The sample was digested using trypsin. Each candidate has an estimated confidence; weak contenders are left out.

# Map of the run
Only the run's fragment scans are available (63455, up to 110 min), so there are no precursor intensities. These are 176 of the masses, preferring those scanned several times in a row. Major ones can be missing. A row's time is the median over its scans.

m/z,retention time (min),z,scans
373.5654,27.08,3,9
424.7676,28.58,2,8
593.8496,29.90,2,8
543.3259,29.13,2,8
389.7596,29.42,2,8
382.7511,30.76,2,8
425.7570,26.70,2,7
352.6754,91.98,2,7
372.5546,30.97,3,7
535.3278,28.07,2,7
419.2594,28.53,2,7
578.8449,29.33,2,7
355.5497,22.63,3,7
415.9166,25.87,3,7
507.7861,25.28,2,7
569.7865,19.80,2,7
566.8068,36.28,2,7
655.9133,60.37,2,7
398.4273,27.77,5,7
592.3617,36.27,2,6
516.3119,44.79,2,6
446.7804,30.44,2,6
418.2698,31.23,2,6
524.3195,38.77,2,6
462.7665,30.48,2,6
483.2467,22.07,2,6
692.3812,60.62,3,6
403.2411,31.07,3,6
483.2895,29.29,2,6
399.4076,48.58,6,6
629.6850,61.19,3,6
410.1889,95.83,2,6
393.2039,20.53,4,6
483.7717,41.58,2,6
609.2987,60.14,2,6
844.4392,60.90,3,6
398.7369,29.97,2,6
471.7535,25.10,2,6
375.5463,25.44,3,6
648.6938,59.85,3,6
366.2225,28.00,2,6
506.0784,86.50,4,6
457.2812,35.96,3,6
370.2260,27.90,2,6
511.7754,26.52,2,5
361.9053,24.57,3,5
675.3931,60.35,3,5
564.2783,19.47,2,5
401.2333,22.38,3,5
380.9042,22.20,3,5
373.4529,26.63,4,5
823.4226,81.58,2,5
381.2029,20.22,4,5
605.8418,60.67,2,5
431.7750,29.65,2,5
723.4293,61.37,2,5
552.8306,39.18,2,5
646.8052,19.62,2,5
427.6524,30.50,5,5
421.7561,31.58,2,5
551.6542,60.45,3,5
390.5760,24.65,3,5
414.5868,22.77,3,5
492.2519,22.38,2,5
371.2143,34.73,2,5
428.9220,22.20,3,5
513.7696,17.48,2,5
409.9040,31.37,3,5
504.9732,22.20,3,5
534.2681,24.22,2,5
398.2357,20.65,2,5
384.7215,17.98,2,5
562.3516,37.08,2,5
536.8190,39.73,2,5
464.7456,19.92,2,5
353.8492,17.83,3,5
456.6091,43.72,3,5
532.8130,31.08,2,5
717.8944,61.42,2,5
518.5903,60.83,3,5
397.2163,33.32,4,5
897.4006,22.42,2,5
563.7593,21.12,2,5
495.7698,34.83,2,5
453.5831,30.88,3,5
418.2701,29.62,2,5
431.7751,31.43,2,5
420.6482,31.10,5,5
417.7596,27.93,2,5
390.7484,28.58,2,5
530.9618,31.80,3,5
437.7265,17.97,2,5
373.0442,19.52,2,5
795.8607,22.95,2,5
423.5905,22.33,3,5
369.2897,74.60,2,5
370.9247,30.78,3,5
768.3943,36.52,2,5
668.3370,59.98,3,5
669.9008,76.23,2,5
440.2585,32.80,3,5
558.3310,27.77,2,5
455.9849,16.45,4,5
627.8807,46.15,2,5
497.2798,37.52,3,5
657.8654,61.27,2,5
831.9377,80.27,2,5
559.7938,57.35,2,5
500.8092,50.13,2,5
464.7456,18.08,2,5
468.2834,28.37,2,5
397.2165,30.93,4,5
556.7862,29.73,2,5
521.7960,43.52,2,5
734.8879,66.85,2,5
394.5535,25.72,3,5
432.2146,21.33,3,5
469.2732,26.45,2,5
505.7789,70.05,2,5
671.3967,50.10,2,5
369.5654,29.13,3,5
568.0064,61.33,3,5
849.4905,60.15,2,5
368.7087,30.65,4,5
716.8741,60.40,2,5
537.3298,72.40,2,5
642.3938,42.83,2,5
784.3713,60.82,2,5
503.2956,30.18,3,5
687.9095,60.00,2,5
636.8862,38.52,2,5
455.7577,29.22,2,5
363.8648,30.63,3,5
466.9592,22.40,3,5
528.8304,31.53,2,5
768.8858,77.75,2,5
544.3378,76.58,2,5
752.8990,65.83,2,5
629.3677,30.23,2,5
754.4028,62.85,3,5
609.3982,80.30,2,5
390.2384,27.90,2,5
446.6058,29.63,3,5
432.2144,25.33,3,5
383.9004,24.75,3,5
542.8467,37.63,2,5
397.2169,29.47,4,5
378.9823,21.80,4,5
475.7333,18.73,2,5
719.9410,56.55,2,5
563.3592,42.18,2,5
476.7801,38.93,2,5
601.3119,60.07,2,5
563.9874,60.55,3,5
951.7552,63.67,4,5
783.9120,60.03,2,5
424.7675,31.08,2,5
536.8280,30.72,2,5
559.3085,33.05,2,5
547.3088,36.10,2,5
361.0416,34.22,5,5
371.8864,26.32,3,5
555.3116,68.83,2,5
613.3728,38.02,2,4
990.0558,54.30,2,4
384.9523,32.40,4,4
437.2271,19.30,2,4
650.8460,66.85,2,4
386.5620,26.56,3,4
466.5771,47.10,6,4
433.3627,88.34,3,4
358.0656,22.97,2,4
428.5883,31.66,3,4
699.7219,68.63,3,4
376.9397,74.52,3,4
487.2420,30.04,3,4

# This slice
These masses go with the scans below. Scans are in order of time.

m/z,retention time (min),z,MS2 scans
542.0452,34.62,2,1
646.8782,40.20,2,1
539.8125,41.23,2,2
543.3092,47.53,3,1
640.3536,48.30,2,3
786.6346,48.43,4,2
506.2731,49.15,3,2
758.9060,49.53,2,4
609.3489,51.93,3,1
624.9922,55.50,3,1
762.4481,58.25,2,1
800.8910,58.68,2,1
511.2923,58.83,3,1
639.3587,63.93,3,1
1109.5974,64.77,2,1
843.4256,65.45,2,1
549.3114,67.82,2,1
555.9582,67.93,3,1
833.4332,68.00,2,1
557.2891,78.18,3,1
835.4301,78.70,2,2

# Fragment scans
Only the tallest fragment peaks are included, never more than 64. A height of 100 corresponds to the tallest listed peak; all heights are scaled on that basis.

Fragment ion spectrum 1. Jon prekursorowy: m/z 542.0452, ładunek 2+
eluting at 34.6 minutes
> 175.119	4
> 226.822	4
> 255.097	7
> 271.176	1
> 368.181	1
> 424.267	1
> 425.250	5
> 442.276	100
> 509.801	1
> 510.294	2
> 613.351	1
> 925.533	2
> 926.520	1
Peaks accounted for: no ion series assigned
Putative peptide: no confident match

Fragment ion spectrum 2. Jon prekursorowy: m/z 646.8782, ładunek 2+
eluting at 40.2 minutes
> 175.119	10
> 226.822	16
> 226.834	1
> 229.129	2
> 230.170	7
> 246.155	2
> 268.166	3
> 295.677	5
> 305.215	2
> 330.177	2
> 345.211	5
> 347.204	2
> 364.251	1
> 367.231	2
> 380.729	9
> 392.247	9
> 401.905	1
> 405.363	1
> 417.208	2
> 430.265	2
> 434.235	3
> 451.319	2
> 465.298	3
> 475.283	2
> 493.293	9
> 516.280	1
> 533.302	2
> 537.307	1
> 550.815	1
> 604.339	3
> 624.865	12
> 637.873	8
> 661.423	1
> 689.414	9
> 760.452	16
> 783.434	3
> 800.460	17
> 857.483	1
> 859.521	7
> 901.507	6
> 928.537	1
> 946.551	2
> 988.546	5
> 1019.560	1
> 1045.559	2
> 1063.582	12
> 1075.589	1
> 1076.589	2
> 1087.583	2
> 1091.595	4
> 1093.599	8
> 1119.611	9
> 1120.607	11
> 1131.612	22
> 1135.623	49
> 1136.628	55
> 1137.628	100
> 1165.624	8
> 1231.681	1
Peaks accounted for:
  175.119 y1
  229.129 y2-NH3
  246.155 y2
  268.166 internal-PVA
  305.215 whole tag
  330.177 y3-NH3
  347.204 y3
  364.251 a1
  367.231 internal-PVAV
  392.247 b1
  417.208 y4-NH3
  434.235 y4
  465.298 a2
  475.283 b2-H2O
  493.293 b2
  516.280 y5-NH3
  533.302 y5
  604.339 y6
  637.873 prec-H2O++
  661.423 a4
  689.414 b4
  760.452 b5
  783.434 y8-NH3
  800.460 y8
  859.521 b6
  901.507 y9
  928.537 b7-H2O
  946.551 b7
Putative peptide: [TMTpro]-STPVAVSTAR, probability 99%

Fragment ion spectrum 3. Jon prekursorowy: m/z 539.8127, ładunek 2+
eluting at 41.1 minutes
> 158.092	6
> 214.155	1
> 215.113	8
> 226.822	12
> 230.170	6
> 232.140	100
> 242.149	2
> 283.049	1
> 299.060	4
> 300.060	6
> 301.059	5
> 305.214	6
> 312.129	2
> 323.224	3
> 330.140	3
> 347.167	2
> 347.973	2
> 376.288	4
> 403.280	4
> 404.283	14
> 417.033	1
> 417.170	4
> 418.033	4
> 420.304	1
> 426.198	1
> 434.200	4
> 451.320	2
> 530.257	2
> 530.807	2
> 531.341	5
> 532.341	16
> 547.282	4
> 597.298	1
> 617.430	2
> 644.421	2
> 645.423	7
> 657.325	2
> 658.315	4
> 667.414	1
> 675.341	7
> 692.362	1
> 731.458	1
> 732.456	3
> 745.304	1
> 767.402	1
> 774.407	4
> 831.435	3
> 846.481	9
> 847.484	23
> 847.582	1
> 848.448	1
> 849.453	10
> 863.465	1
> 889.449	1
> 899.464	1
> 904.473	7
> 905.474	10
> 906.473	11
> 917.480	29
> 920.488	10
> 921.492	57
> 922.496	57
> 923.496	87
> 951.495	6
Peaks accounted for:
  158.092 y1-NH3
  215.113 y2-NH3
  232.140 y2
  305.214 whole tag
  330.140 y3-NH3
  347.167 y3
  376.288 a1
  404.283 b1
  417.170 y4-NH3
  434.200 y4
  530.257 y5-NH3
  530.807 prec-H2O++
  532.341 b2
  547.282 y5
  617.430 a3
  645.423 b3
  657.325 y6-H2O
  658.315 y6-NH3
  675.341 y6
  732.456 b4
  847.484 b5
Putative peptide: [TMTpro]-VQLSDGR, probability 99%

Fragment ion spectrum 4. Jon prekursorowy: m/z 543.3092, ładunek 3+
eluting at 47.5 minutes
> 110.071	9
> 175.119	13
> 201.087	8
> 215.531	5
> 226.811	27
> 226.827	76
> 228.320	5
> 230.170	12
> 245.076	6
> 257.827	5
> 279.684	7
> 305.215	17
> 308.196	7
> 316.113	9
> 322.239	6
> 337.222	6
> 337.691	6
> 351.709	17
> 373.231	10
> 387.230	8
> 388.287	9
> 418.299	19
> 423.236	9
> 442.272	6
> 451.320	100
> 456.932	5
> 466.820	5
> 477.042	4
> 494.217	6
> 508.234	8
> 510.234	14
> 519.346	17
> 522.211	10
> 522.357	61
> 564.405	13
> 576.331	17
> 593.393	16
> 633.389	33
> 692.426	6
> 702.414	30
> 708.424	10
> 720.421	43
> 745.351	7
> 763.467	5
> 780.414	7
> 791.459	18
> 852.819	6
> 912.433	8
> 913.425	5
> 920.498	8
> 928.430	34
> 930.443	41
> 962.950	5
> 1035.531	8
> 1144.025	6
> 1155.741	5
Peaks accounted for:
  201.087 internal-AE
  245.076 internal-ED
  305.215 whole tag
  316.113 internal-AED
  418.299 b1
  451.320 y1
  519.346 b2
  522.357 y2
  593.393 y3
  633.389 b4
  692.426 a5
  702.414 b5-H2O
  708.424 y4
  720.421 b5
  763.467 a6
  791.459 b6
  920.498 b7
  1035.531 b8
Putative peptide: [TMTpro]-LTGGSAEDAAK[TMTpro], probability 99%

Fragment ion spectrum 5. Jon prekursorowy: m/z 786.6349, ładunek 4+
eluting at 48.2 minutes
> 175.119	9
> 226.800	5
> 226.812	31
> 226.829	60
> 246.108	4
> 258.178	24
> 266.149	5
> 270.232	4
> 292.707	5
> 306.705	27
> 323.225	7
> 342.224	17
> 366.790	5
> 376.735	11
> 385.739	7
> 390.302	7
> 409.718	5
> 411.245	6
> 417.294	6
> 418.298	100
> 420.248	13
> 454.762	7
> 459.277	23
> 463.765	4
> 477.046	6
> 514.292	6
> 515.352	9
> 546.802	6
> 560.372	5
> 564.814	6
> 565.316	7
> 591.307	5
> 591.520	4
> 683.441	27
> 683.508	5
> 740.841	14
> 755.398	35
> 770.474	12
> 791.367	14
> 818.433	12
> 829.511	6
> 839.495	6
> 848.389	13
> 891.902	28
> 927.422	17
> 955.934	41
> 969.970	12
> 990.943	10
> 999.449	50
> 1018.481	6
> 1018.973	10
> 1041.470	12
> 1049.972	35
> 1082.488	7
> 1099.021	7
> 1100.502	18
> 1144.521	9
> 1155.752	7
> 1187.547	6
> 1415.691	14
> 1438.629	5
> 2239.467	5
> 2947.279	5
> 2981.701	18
Peaks accounted for:
  175.119 y1
  246.108 internal-ASS
  266.149 internal-PPA
  390.302 a1
  409.718 y6++
  418.298 b1
  459.277 y3
  515.352 b2
  683.441 b4
  740.841 y13++
  770.474 b5
  791.367 y14++
  818.433 y6
  839.495 b6-H2O
  848.389 y15++
  891.902 y16++
  927.422 y17++
  955.934 y18++
  990.943 y19-NH3++
  999.449 y19++
  1049.972 y20++
  1100.502 y21++
Putative peptide: [TMTpro]-LPPASSSTTSGASNTSSTSQGDIMDQRR, probability 99%

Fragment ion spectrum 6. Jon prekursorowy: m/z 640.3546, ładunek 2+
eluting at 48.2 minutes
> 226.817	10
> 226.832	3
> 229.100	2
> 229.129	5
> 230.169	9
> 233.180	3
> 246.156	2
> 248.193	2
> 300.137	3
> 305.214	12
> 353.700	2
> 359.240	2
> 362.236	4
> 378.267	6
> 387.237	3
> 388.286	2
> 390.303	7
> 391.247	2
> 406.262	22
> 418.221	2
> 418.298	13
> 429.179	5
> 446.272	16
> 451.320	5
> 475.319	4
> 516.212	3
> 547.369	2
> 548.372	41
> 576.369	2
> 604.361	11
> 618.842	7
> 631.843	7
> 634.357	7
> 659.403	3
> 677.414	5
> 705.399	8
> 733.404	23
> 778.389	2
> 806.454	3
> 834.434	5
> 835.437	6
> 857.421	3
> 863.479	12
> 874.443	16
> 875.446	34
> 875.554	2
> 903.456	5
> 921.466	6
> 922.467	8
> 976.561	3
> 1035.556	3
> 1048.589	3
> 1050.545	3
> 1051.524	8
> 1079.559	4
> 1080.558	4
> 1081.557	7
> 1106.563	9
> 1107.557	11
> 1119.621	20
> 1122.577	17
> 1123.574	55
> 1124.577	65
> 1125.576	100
Peaks accounted for:
  229.129 y2-NH3
  246.156 y2
  305.214 whole tag
  359.240 y3
  378.267 a1
  406.262 b1
  446.272 y4
  475.319 a2
  631.843 prec-NH3++
  634.357 b3
  834.434 b5
  857.421 y8-NH3
  874.443 y8
  903.456 b6-H2O
  921.466 b6
Putative peptide: [TMTpro]-TPMAESIAR, probability 99%

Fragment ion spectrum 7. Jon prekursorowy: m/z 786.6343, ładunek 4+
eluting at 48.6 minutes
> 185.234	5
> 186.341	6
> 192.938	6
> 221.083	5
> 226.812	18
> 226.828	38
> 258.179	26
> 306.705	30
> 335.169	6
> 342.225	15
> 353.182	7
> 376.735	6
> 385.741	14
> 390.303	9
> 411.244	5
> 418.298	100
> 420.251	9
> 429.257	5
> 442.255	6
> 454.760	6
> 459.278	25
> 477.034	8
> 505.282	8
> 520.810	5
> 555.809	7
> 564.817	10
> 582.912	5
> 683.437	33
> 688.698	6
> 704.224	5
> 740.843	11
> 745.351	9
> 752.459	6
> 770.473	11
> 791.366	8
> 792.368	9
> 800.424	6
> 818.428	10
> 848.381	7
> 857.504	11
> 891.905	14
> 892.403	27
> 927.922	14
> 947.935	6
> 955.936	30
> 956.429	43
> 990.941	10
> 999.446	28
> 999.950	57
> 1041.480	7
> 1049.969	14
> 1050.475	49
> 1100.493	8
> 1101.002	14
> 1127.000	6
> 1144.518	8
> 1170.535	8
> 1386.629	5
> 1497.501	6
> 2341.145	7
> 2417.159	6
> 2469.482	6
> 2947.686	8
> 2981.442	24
Same precursor as scan 5 and at about the same time. Shared peaks include that scan's y13++, y14++, y15++, y16++, y18++, y19++, y20++ and y21++.
Peaks accounted for:
  353.182 internal-PPAS
  390.303 a1
  418.298 b1
  442.255 y3-NH3
  459.278 y3
  683.437 b4
  740.843 y13++
  752.459 b5-H2O
  770.473 b5
  791.366 y14++
  800.424 y6-H2O
  818.428 y6
  848.381 y15++
  857.504 b6
  891.905 y16++
  892.403 y16++ isotope
  955.936 y18++
  990.941 y19-NH3++
  999.446 y19++
  999.950 y19++ isotope
  1049.969 y20++
  1100.493 y21++
  1101.002 y21++ isotope
Putative peptide: [TMTpro]-LPPASSSTTSGASNTSSTSQGDIMDQRR, probability 99%

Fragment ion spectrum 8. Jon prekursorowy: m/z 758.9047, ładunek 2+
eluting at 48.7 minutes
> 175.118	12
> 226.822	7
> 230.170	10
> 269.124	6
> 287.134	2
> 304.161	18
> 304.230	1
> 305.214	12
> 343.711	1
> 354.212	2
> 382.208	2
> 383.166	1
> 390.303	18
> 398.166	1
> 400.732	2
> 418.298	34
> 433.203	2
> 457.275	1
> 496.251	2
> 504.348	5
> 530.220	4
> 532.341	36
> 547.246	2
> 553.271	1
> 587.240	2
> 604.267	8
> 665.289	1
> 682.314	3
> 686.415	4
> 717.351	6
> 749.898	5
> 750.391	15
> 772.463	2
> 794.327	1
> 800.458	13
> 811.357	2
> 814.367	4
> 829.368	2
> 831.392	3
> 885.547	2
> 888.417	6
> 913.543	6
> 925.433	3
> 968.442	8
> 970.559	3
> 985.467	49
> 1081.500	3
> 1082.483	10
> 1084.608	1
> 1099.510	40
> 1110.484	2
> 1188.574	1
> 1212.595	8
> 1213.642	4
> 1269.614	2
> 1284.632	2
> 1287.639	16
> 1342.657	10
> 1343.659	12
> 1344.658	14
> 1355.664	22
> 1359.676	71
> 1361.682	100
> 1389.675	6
Peaks accounted for:
  175.118 y1
  269.124 internal-NPG
  287.134 y2-NH3
  304.161 y2
  305.214 whole tag
  382.208 internal-PGNI
  383.166 internal-NPGN
  390.303 a1
  418.298 b1
  433.203 y3
  504.348 a2
  530.220 y4-NH3
  532.341 b2
  547.246 y4
  553.271 internal-PGNIGN
  587.240 y5-NH3
  604.267 y5
  686.415 b4
  717.351 y6
  749.898 prec-H2O++
  750.391 prec-NH3++
  772.463 a5
  800.458 b5
  814.367 y7-NH3
  831.392 y7
  885.547 a6
  888.417 y8
  913.543 b6
  968.442 y9-NH3
  970.559 b7
  985.467 y9
  1081.500 y10-H2O
  1082.483 y10-NH3
  1084.608 b8
  1099.510 y10
  1213.642 b9
Putative peptide: [TMTpro]-INPGNIGNEER, probability 99%

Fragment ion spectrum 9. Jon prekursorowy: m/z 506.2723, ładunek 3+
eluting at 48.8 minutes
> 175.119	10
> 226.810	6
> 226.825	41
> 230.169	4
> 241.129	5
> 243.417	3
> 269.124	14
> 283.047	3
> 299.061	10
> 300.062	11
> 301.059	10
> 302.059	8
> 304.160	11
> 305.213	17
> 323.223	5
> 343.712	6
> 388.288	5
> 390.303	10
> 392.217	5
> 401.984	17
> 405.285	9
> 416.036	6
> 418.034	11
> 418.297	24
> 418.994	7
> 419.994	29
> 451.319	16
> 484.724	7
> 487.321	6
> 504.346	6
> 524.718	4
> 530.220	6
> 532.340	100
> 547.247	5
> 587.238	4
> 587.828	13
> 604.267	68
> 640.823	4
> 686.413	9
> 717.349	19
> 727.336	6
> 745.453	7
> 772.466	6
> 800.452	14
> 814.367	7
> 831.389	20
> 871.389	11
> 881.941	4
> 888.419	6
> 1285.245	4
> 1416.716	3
Same neutral mass as scan 8, in a different charge state and at about the same time. Recurring here: scan 8's b5, y1, y2, y4, y5, y6, y7 and y8.
Peaks accounted for:
  175.119 y1
  269.124 internal-NPG
  304.160 y2
  305.213 whole tag
  390.303 a1
  418.297 b1
  484.724 y9-NH3++
  504.346 a2
  530.220 y4-NH3
  532.340 b2
  547.247 y4
  587.238 y5-NH3
  604.267 y5
  686.413 b4
  717.349 y6
  772.466 a5
  800.452 b5
  814.367 y7-NH3
  831.389 y7
  871.389 y8-NH3
  888.419 y8
Putative peptide: [TMTpro]-INPGNIGNEER, probability 99%

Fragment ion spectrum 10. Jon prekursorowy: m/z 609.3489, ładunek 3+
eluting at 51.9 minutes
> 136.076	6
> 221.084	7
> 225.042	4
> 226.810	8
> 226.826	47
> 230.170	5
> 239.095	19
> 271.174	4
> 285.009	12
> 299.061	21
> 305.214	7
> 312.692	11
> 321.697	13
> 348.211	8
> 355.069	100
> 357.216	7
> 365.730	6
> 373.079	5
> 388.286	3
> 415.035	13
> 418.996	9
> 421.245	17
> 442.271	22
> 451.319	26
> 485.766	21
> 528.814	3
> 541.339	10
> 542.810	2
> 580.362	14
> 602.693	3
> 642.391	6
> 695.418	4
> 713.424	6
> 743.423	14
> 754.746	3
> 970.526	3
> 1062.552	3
Peaks accounted for:
  136.076 imm. Y
  271.174 b2++
  305.214 whole tag
  312.692 b3-H2O++
  321.697 b3++
  348.211 b4-H2O++
  357.216 b4++
  421.245 b5++
  442.271 b1
  451.319 y1
  485.766 b6++
  541.339 b2
  580.362 y2
  642.391 b3
  695.418 b4-H2O
  713.424 b4
  743.423 y3
  970.526 b6
Putative peptide: [TMTpro]-HVTAQELYEK[TMTpro], probability 99%

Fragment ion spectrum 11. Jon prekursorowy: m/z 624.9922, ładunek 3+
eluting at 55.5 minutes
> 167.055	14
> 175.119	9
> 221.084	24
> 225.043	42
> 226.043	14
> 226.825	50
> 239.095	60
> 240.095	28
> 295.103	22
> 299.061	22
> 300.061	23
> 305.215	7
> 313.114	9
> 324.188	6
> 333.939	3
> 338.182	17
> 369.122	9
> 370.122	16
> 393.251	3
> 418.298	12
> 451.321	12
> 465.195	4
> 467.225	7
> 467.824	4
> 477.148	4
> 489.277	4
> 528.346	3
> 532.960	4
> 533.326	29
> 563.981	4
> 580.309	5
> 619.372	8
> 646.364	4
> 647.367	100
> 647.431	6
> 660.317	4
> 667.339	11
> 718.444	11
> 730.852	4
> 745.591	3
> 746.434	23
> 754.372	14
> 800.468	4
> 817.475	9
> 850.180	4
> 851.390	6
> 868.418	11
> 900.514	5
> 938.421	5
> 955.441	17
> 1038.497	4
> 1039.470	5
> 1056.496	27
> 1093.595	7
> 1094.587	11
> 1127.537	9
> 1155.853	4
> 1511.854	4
Peaks accounted for:
  175.119 y1
  305.215 whole tag
  338.182 y2
  418.298 b1
  467.225 y3
  533.326 b2
  580.309 y4
  619.372 a3
  647.367 b3
  667.339 y5
  718.444 a4
  746.434 b4
  754.372 y6
  817.475 b5
  851.390 y7-NH3
  868.418 y7
  900.514 b6-H2O
  938.421 y8-NH3
  955.441 y8
  1039.470 y9-NH3
  1056.496 y9
  1127.537 y10
Putative peptide: [TMTpro]-LDNVATSNSSIEYR, probability 99%

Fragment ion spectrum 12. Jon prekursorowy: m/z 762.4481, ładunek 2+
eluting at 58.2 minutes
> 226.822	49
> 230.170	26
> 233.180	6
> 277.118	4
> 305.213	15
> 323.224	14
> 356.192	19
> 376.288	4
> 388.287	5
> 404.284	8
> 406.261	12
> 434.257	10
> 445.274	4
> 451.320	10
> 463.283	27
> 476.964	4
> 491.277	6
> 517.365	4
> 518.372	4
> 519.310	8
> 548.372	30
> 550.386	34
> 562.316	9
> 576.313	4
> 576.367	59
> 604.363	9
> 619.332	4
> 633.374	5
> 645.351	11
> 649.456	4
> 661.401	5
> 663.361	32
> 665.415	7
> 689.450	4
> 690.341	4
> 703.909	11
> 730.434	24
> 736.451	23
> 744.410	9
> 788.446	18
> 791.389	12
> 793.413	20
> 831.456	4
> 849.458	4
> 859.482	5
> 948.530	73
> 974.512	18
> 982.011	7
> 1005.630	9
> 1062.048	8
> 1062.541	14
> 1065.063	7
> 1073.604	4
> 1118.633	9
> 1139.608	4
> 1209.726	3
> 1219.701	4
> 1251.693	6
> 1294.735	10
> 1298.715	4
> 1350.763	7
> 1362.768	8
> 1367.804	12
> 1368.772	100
Peaks accounted for:
  305.213 whole tag
  406.261 b1
  445.274 b2-H2O
  463.283 b2
  548.372 a3
  550.386 y2
  576.367 b3
  665.415 y3
  703.909 b8++
  736.451 y4
  788.446 b5
  831.456 internal-PDADK[TMTpro]
  859.482 b6
  948.530 y6
  974.512 b7
  1118.633 y8
Putative peptide: [TMTpro]-TGIPDADK[TMTpro]V, probability 99%

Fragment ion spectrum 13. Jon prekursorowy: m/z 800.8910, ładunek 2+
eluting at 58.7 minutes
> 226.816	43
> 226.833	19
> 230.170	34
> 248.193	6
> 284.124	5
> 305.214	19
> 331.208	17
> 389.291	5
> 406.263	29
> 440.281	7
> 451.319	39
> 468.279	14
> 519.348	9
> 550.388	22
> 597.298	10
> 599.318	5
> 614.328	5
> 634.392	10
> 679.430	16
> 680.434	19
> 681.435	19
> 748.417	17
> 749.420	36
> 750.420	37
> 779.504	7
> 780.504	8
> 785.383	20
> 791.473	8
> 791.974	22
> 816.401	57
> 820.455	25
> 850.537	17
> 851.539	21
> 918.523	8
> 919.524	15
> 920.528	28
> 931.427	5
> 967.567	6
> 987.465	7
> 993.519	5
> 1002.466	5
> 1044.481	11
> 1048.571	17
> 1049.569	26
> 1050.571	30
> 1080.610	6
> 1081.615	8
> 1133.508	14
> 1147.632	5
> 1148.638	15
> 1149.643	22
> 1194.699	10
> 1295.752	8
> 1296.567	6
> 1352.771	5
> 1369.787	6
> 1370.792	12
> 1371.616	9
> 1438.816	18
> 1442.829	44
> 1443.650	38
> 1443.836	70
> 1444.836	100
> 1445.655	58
Peaks accounted for:
  305.214 whole tag
  331.208 y3
  440.281 a1
  468.279 b1
  597.298 y6-NH3
  599.318 b2
  614.328 y6
  785.383 b4
  816.401 y8
  931.427 y9
  987.465 b6
  1002.466 y10
  1044.481 b7
  1133.508 y11
Putative peptide: [TMTpro]-YMAN[Deamidated]AMGPEGVR, probability 85%

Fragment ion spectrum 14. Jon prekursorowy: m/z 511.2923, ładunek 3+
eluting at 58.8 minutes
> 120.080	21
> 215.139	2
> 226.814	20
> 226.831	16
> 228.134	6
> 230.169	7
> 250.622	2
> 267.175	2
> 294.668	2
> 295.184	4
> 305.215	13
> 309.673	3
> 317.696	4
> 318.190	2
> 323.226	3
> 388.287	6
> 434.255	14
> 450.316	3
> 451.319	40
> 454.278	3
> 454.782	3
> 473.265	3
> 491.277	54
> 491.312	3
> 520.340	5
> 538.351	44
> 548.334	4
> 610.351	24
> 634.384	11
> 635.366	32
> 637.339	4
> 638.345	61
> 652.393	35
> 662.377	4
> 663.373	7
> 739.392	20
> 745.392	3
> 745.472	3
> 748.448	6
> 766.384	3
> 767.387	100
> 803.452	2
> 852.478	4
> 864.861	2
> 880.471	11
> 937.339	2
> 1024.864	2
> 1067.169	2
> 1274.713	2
Peaks accounted for:
  120.080 imm. F
  228.134 internal-LN
  305.215 whole tag
  317.696 y3-H2O++
  318.190 y3-NH3++
  434.255 b1
  451.319 y1
  473.265 b2-H2O
  491.277 b2
  520.340 y2-H2O
  538.351 y2
  610.351 a3
  634.384 y3-H2O
  635.366 y3-NH3
  638.345 b3
  652.393 y3
  739.392 a4
  748.448 y4-NH3
  767.387 b4
  852.478 a5
  880.471 b5
Putative peptide: [TMTpro]-EGFELNSK[TMTpro], probability 99%

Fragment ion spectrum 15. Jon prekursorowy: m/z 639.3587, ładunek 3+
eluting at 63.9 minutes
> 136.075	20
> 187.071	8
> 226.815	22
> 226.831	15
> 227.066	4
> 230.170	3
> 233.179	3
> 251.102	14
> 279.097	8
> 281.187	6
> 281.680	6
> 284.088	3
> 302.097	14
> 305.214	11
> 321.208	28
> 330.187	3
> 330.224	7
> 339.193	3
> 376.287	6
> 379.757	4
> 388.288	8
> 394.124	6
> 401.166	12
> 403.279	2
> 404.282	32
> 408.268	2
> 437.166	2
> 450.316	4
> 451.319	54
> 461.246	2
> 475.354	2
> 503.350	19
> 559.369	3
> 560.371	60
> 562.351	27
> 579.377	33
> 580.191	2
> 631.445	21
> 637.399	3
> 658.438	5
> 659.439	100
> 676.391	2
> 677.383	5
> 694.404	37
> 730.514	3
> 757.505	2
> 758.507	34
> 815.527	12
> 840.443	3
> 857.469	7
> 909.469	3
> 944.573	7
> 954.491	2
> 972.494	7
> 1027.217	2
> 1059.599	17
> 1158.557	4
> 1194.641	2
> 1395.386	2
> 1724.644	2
Peaks accounted for:
  136.075 imm. Y
  187.071 internal-GE
  251.102 internal-DY-CO
  279.097 internal-DY
  281.680 y2-NH3++
  284.088 internal-GED-H2O
  302.097 internal-GED
  305.214 whole tag
  339.193 y3-NH3++
  376.287 a1
  394.124 internal-DYD
  401.166 internal-VGED
  404.282 b1
  451.319 y1
  475.354 a2
  503.350 b2
  560.371 b3
  562.351 y2-NH3
  579.377 y2
  631.445 a4
  659.439 b4
  676.391 y3-H2O
  677.383 y3-NH3
  694.404 y3
  730.514 a5
  758.507 b5
  815.527 b6
  840.443 y4-NH3
  857.469 y4
  944.573 b7
  954.491 y5-H2O
  972.494 y5
  1059.599 b8
  1158.557 y7
Putative peptide: [TMTpro]-VVGVVGEDYDQK[TMTpro], probability 99%

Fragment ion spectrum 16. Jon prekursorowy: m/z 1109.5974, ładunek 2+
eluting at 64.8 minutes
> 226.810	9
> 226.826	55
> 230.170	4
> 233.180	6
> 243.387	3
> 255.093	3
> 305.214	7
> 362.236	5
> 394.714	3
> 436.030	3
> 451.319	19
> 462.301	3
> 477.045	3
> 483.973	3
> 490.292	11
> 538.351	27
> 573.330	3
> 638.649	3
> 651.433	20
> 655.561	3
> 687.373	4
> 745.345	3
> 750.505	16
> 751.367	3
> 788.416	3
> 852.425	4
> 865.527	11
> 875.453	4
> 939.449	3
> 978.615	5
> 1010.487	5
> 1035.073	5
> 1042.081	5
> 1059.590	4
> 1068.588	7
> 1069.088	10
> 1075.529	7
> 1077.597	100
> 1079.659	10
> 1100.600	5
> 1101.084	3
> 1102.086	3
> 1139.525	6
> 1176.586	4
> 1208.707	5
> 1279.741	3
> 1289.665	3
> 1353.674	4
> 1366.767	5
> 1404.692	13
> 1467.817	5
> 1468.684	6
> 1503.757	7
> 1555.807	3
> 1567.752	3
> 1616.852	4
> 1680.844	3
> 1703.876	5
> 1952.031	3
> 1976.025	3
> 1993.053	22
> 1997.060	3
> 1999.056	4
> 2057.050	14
Peaks accounted for:
  305.214 whole tag
  362.236 b1
  451.319 y1
  462.301 a2
  490.292 b2
  538.351 y2
  573.330 b3-CH4SO
  651.433 y3
  687.373 b4-CH4SO
  750.505 y4
  751.367 b4
  788.416 b5-CH4SO
  852.425 b5
  865.527 y5
  875.453 b6-CH4SO
  939.449 b6
  978.615 y6
  1010.487 b7
  1075.529 b8-CH4SO
  1077.597 prec-CH4SO++
  1079.659 y7
  1100.600 prec-H2O++
  1101.084 prec-NH3++
  1139.525 b8
  1176.586 b9-CH4SO
  1208.707 y8
  1279.741 y9
  1289.665 b10-CH4SO
  1353.674 b10
  1366.767 y10
  1404.692 b11-CH4SO
  1467.817 y11
  1468.684 b11
  1503.757 b12-CH4SO
  1567.752 b12
  1680.844 b13
  1703.876 b14-CH4SO
Putative peptide: [TMTpro]-GQM[Oxidation]NTSAETIDVLSK[TMTpro], probability 99%

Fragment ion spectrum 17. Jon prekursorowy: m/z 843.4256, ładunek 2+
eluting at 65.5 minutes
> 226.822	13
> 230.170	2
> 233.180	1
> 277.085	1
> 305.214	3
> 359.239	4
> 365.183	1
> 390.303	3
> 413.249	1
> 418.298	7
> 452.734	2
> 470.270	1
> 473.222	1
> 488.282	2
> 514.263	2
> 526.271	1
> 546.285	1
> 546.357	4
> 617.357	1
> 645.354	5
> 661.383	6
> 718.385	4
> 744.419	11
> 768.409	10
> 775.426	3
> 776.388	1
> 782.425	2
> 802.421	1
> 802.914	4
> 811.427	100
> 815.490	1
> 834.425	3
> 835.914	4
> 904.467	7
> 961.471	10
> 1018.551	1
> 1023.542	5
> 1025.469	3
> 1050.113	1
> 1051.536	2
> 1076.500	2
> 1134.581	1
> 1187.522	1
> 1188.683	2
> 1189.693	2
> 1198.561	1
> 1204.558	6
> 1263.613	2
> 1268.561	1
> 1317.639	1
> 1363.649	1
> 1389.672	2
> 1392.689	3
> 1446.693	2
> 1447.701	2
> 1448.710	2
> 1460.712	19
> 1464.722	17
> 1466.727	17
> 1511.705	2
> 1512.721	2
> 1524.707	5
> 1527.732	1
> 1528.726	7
Peaks accounted for:
  305.214 whole tag
  359.239 y3
  390.303 a1
  418.298 b1
  470.270 y4-H2O
  488.282 y4
  546.357 b2
  661.383 b3
  718.385 y6-CH4SO
  775.426 b4
  811.427 prec-CH4SO++
  834.425 prec-H2O++
  904.467 b5
  961.471 y8-CH4SO
  1023.542 a6
  1025.469 y8
  1051.536 b6
  1076.500 y9-CH4SO
  1134.581 b7-CH4SO
  1198.561 b7
  1204.558 y10-CH4SO
  1263.613 b8-CH4SO
  1268.561 y10
Putative peptide: [TMTpro]-LQDNEFM[Oxidation]EALR, probability 90%

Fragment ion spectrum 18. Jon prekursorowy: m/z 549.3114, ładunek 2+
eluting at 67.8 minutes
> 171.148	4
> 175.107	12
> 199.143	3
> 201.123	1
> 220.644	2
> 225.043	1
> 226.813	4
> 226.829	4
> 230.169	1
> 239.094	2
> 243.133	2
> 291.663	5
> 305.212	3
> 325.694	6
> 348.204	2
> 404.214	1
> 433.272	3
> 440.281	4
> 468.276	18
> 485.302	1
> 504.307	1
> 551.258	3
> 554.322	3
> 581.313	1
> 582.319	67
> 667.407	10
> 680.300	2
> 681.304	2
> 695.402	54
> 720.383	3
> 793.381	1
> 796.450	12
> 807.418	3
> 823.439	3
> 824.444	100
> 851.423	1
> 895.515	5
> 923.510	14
Peaks accounted for:
  171.148 internal-VV-CO
  175.107 y2
  199.143 internal-VV
  243.133 internal-LE
  305.212 whole tag
  440.281 a1
  468.276 b1
  554.322 a2
  582.319 b2
  667.407 a3
  695.402 b3
  796.450 a4
  807.418 b4-NH3
  824.444 b4
  895.515 a5
  923.510 b5
Putative peptide: [TMTpro]-YNLEVVG, probability 50%
Further peaks fit a co-eluting peptide: [TMTpro]-QAESMLESMASR [z=3] - b2 504.307, y5 551.258, y6 680.300, b4 720.383, y7 793.381, b5 851.423

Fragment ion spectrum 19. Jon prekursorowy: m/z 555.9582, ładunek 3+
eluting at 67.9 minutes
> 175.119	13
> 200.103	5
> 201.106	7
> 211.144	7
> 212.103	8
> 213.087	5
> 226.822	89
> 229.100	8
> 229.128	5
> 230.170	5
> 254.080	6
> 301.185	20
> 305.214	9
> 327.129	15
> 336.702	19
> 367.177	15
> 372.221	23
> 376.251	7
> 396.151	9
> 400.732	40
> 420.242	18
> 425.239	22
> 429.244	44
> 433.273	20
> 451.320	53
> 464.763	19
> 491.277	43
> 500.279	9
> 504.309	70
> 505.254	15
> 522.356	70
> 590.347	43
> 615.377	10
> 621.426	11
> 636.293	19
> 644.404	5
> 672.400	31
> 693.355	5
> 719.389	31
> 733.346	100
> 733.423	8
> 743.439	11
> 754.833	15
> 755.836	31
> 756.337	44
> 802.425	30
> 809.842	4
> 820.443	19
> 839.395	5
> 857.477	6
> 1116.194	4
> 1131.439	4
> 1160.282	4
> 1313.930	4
Peaks accounted for:
  175.119 y1
  305.214 whole tag
  367.177 y6++
  420.242 b1
  491.277 b2
  505.254 y4
  590.347 b3
  636.293 y5
  719.389 b4
  733.346 y6
  802.425 b5-H2O
  820.443 b5
Putative peptide: [TMTpro]-DAVETLPMMAQR, probability 99%
Further peaks fit a co-eluting peptide: [TMTpro]-GAAPAAGGAAAGGMPLVDPNDSVAK[TMTpro] [z=5] - b2 433.273, y1 451.320, b3 504.309, y2 522.356, y3 621.426, b5 672.400, b6 743.439, b8 857.477

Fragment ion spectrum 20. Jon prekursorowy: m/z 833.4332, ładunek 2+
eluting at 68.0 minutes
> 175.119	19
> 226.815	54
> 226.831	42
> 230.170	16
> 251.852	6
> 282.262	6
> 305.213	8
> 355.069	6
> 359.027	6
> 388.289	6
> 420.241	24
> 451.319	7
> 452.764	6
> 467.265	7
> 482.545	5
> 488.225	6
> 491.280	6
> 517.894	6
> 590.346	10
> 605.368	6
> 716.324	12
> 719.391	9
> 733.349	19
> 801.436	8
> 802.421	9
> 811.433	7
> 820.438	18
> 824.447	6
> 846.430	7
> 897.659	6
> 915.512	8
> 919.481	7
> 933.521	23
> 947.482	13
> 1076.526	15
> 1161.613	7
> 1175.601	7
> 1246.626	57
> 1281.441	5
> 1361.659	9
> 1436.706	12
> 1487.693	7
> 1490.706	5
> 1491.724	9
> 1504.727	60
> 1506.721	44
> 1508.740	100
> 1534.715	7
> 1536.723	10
Same neutral mass as scan 19, in a different charge state and at about the same time. Recurring here: scan 19's b1, b2, b3, b4, b5, y1 and y6.
Peaks accounted for:
  175.119 y1
  305.213 whole tag
  420.241 b1
  488.225 y4-NH3
  491.280 b2
  590.346 b3
  716.324 y6-NH3
  719.391 b4
  733.349 y6
  802.421 b5-H2O
  820.438 b5
  846.430 y7
  915.512 b6-H2O
  933.521 b6
  947.482 y8
  1076.526 y9
  1161.613 b8
  1175.601 y10
  1246.626 y11
Putative peptide: [TMTpro]-DAVETLPMMAQR, probability 99%

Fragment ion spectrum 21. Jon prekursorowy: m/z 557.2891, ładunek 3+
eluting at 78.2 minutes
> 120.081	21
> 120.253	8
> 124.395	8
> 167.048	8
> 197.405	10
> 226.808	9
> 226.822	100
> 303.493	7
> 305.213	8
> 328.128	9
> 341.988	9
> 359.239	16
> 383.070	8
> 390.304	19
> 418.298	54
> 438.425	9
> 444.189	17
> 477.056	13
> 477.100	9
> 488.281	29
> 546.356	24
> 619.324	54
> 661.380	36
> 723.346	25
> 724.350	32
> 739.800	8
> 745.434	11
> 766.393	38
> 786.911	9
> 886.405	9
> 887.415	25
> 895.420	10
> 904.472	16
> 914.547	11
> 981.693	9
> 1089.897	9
Against scan 17, the neutral mass is about 15.99 Da lighter. Shared peaks include that scan's b1, b2, b3, b5, y3 and y4.
Peaks accounted for:
  120.081 imm. F
  305.213 whole tag
  359.239 y3
  390.304 a1
  418.298 b1
  488.281 y4
  546.356 b2
  619.324 y5
  661.380 b3
  766.393 y6
  895.420 y7
  904.472 b5
Putative peptide: [TMTpro]-LQDNEFMEALR, probability 99%

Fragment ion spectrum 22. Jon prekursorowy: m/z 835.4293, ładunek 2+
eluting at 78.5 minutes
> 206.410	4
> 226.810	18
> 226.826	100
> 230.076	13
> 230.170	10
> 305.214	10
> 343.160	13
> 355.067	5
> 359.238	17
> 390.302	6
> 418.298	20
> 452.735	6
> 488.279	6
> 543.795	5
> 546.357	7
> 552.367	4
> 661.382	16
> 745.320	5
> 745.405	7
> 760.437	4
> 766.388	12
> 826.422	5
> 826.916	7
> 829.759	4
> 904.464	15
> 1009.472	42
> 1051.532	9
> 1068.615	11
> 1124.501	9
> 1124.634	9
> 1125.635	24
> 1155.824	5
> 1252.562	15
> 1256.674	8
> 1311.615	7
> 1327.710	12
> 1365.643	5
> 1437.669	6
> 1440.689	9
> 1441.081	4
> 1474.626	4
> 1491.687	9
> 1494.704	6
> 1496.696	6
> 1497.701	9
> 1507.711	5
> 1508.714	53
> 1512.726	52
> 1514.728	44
The same neutral mass as scan 21, at another charge and at about the same time. Recurring here: scan 21's b1, b2, b3, b5, y3, y4 and y6.
Peaks accounted for:
  305.214 whole tag
  359.238 y3
  390.302 a1
  418.298 b1
  488.279 y4
  546.357 b2
  661.382 b3
  766.388 y6
  826.422 prec-H2O++
  826.916 prec-NH3++
  904.464 b5
  1009.472 y8
  1051.532 b6
  1124.501 y9
  1252.562 y10
  1311.615 b8
Putative peptide: [TMTpro]-LQDNEFMEALR, probability 99%

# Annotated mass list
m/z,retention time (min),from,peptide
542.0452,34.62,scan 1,unlabelled
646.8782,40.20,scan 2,[TMTpro]-STPVAVSTAR
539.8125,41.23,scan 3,[TMTpro]-VQLSDGR
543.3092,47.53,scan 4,[TMTpro]-LTGGSAEDAAK[TMTpro]
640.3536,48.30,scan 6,[TMTpro]-TPMAESIAR
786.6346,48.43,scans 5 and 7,[TMTpro]-LPPASSSTTSGASNTSSTSQGDIMDQRR
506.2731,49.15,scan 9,[TMTpro]-INPGNIGNEER
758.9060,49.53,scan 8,[TMTpro]-INPGNIGNEER
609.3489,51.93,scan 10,[TMTpro]-HVTAQELYEK[TMTpro]
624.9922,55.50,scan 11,[TMTpro]-LDNVATSNSSIEYR
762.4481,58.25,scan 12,[TMTpro]-TGIPDADK[TMTpro]V
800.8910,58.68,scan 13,[TMTpro]-YMAN[Deamidated]AMGPEGVR
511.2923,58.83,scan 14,[TMTpro]-EGFELNSK[TMTpro]
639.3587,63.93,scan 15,[TMTpro]-VVGVVGEDYDQK[TMTpro]
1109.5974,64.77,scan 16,[TMTpro]-GQM[Oxidation]NTSAETIDVLSK[TMTpro]
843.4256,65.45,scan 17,[TMTpro]-LQDNEFM[Oxidation]EALR
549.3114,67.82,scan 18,[TMTpro]-YNLEVVG (only a guess)
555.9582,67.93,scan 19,[TMTpro]-DAVETLPMMAQR
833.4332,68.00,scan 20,[TMTpro]-DAVETLPMMAQR
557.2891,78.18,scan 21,[TMTpro]-LQDNEFMEALR
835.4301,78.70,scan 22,[TMTpro]-LQDNEFMEALR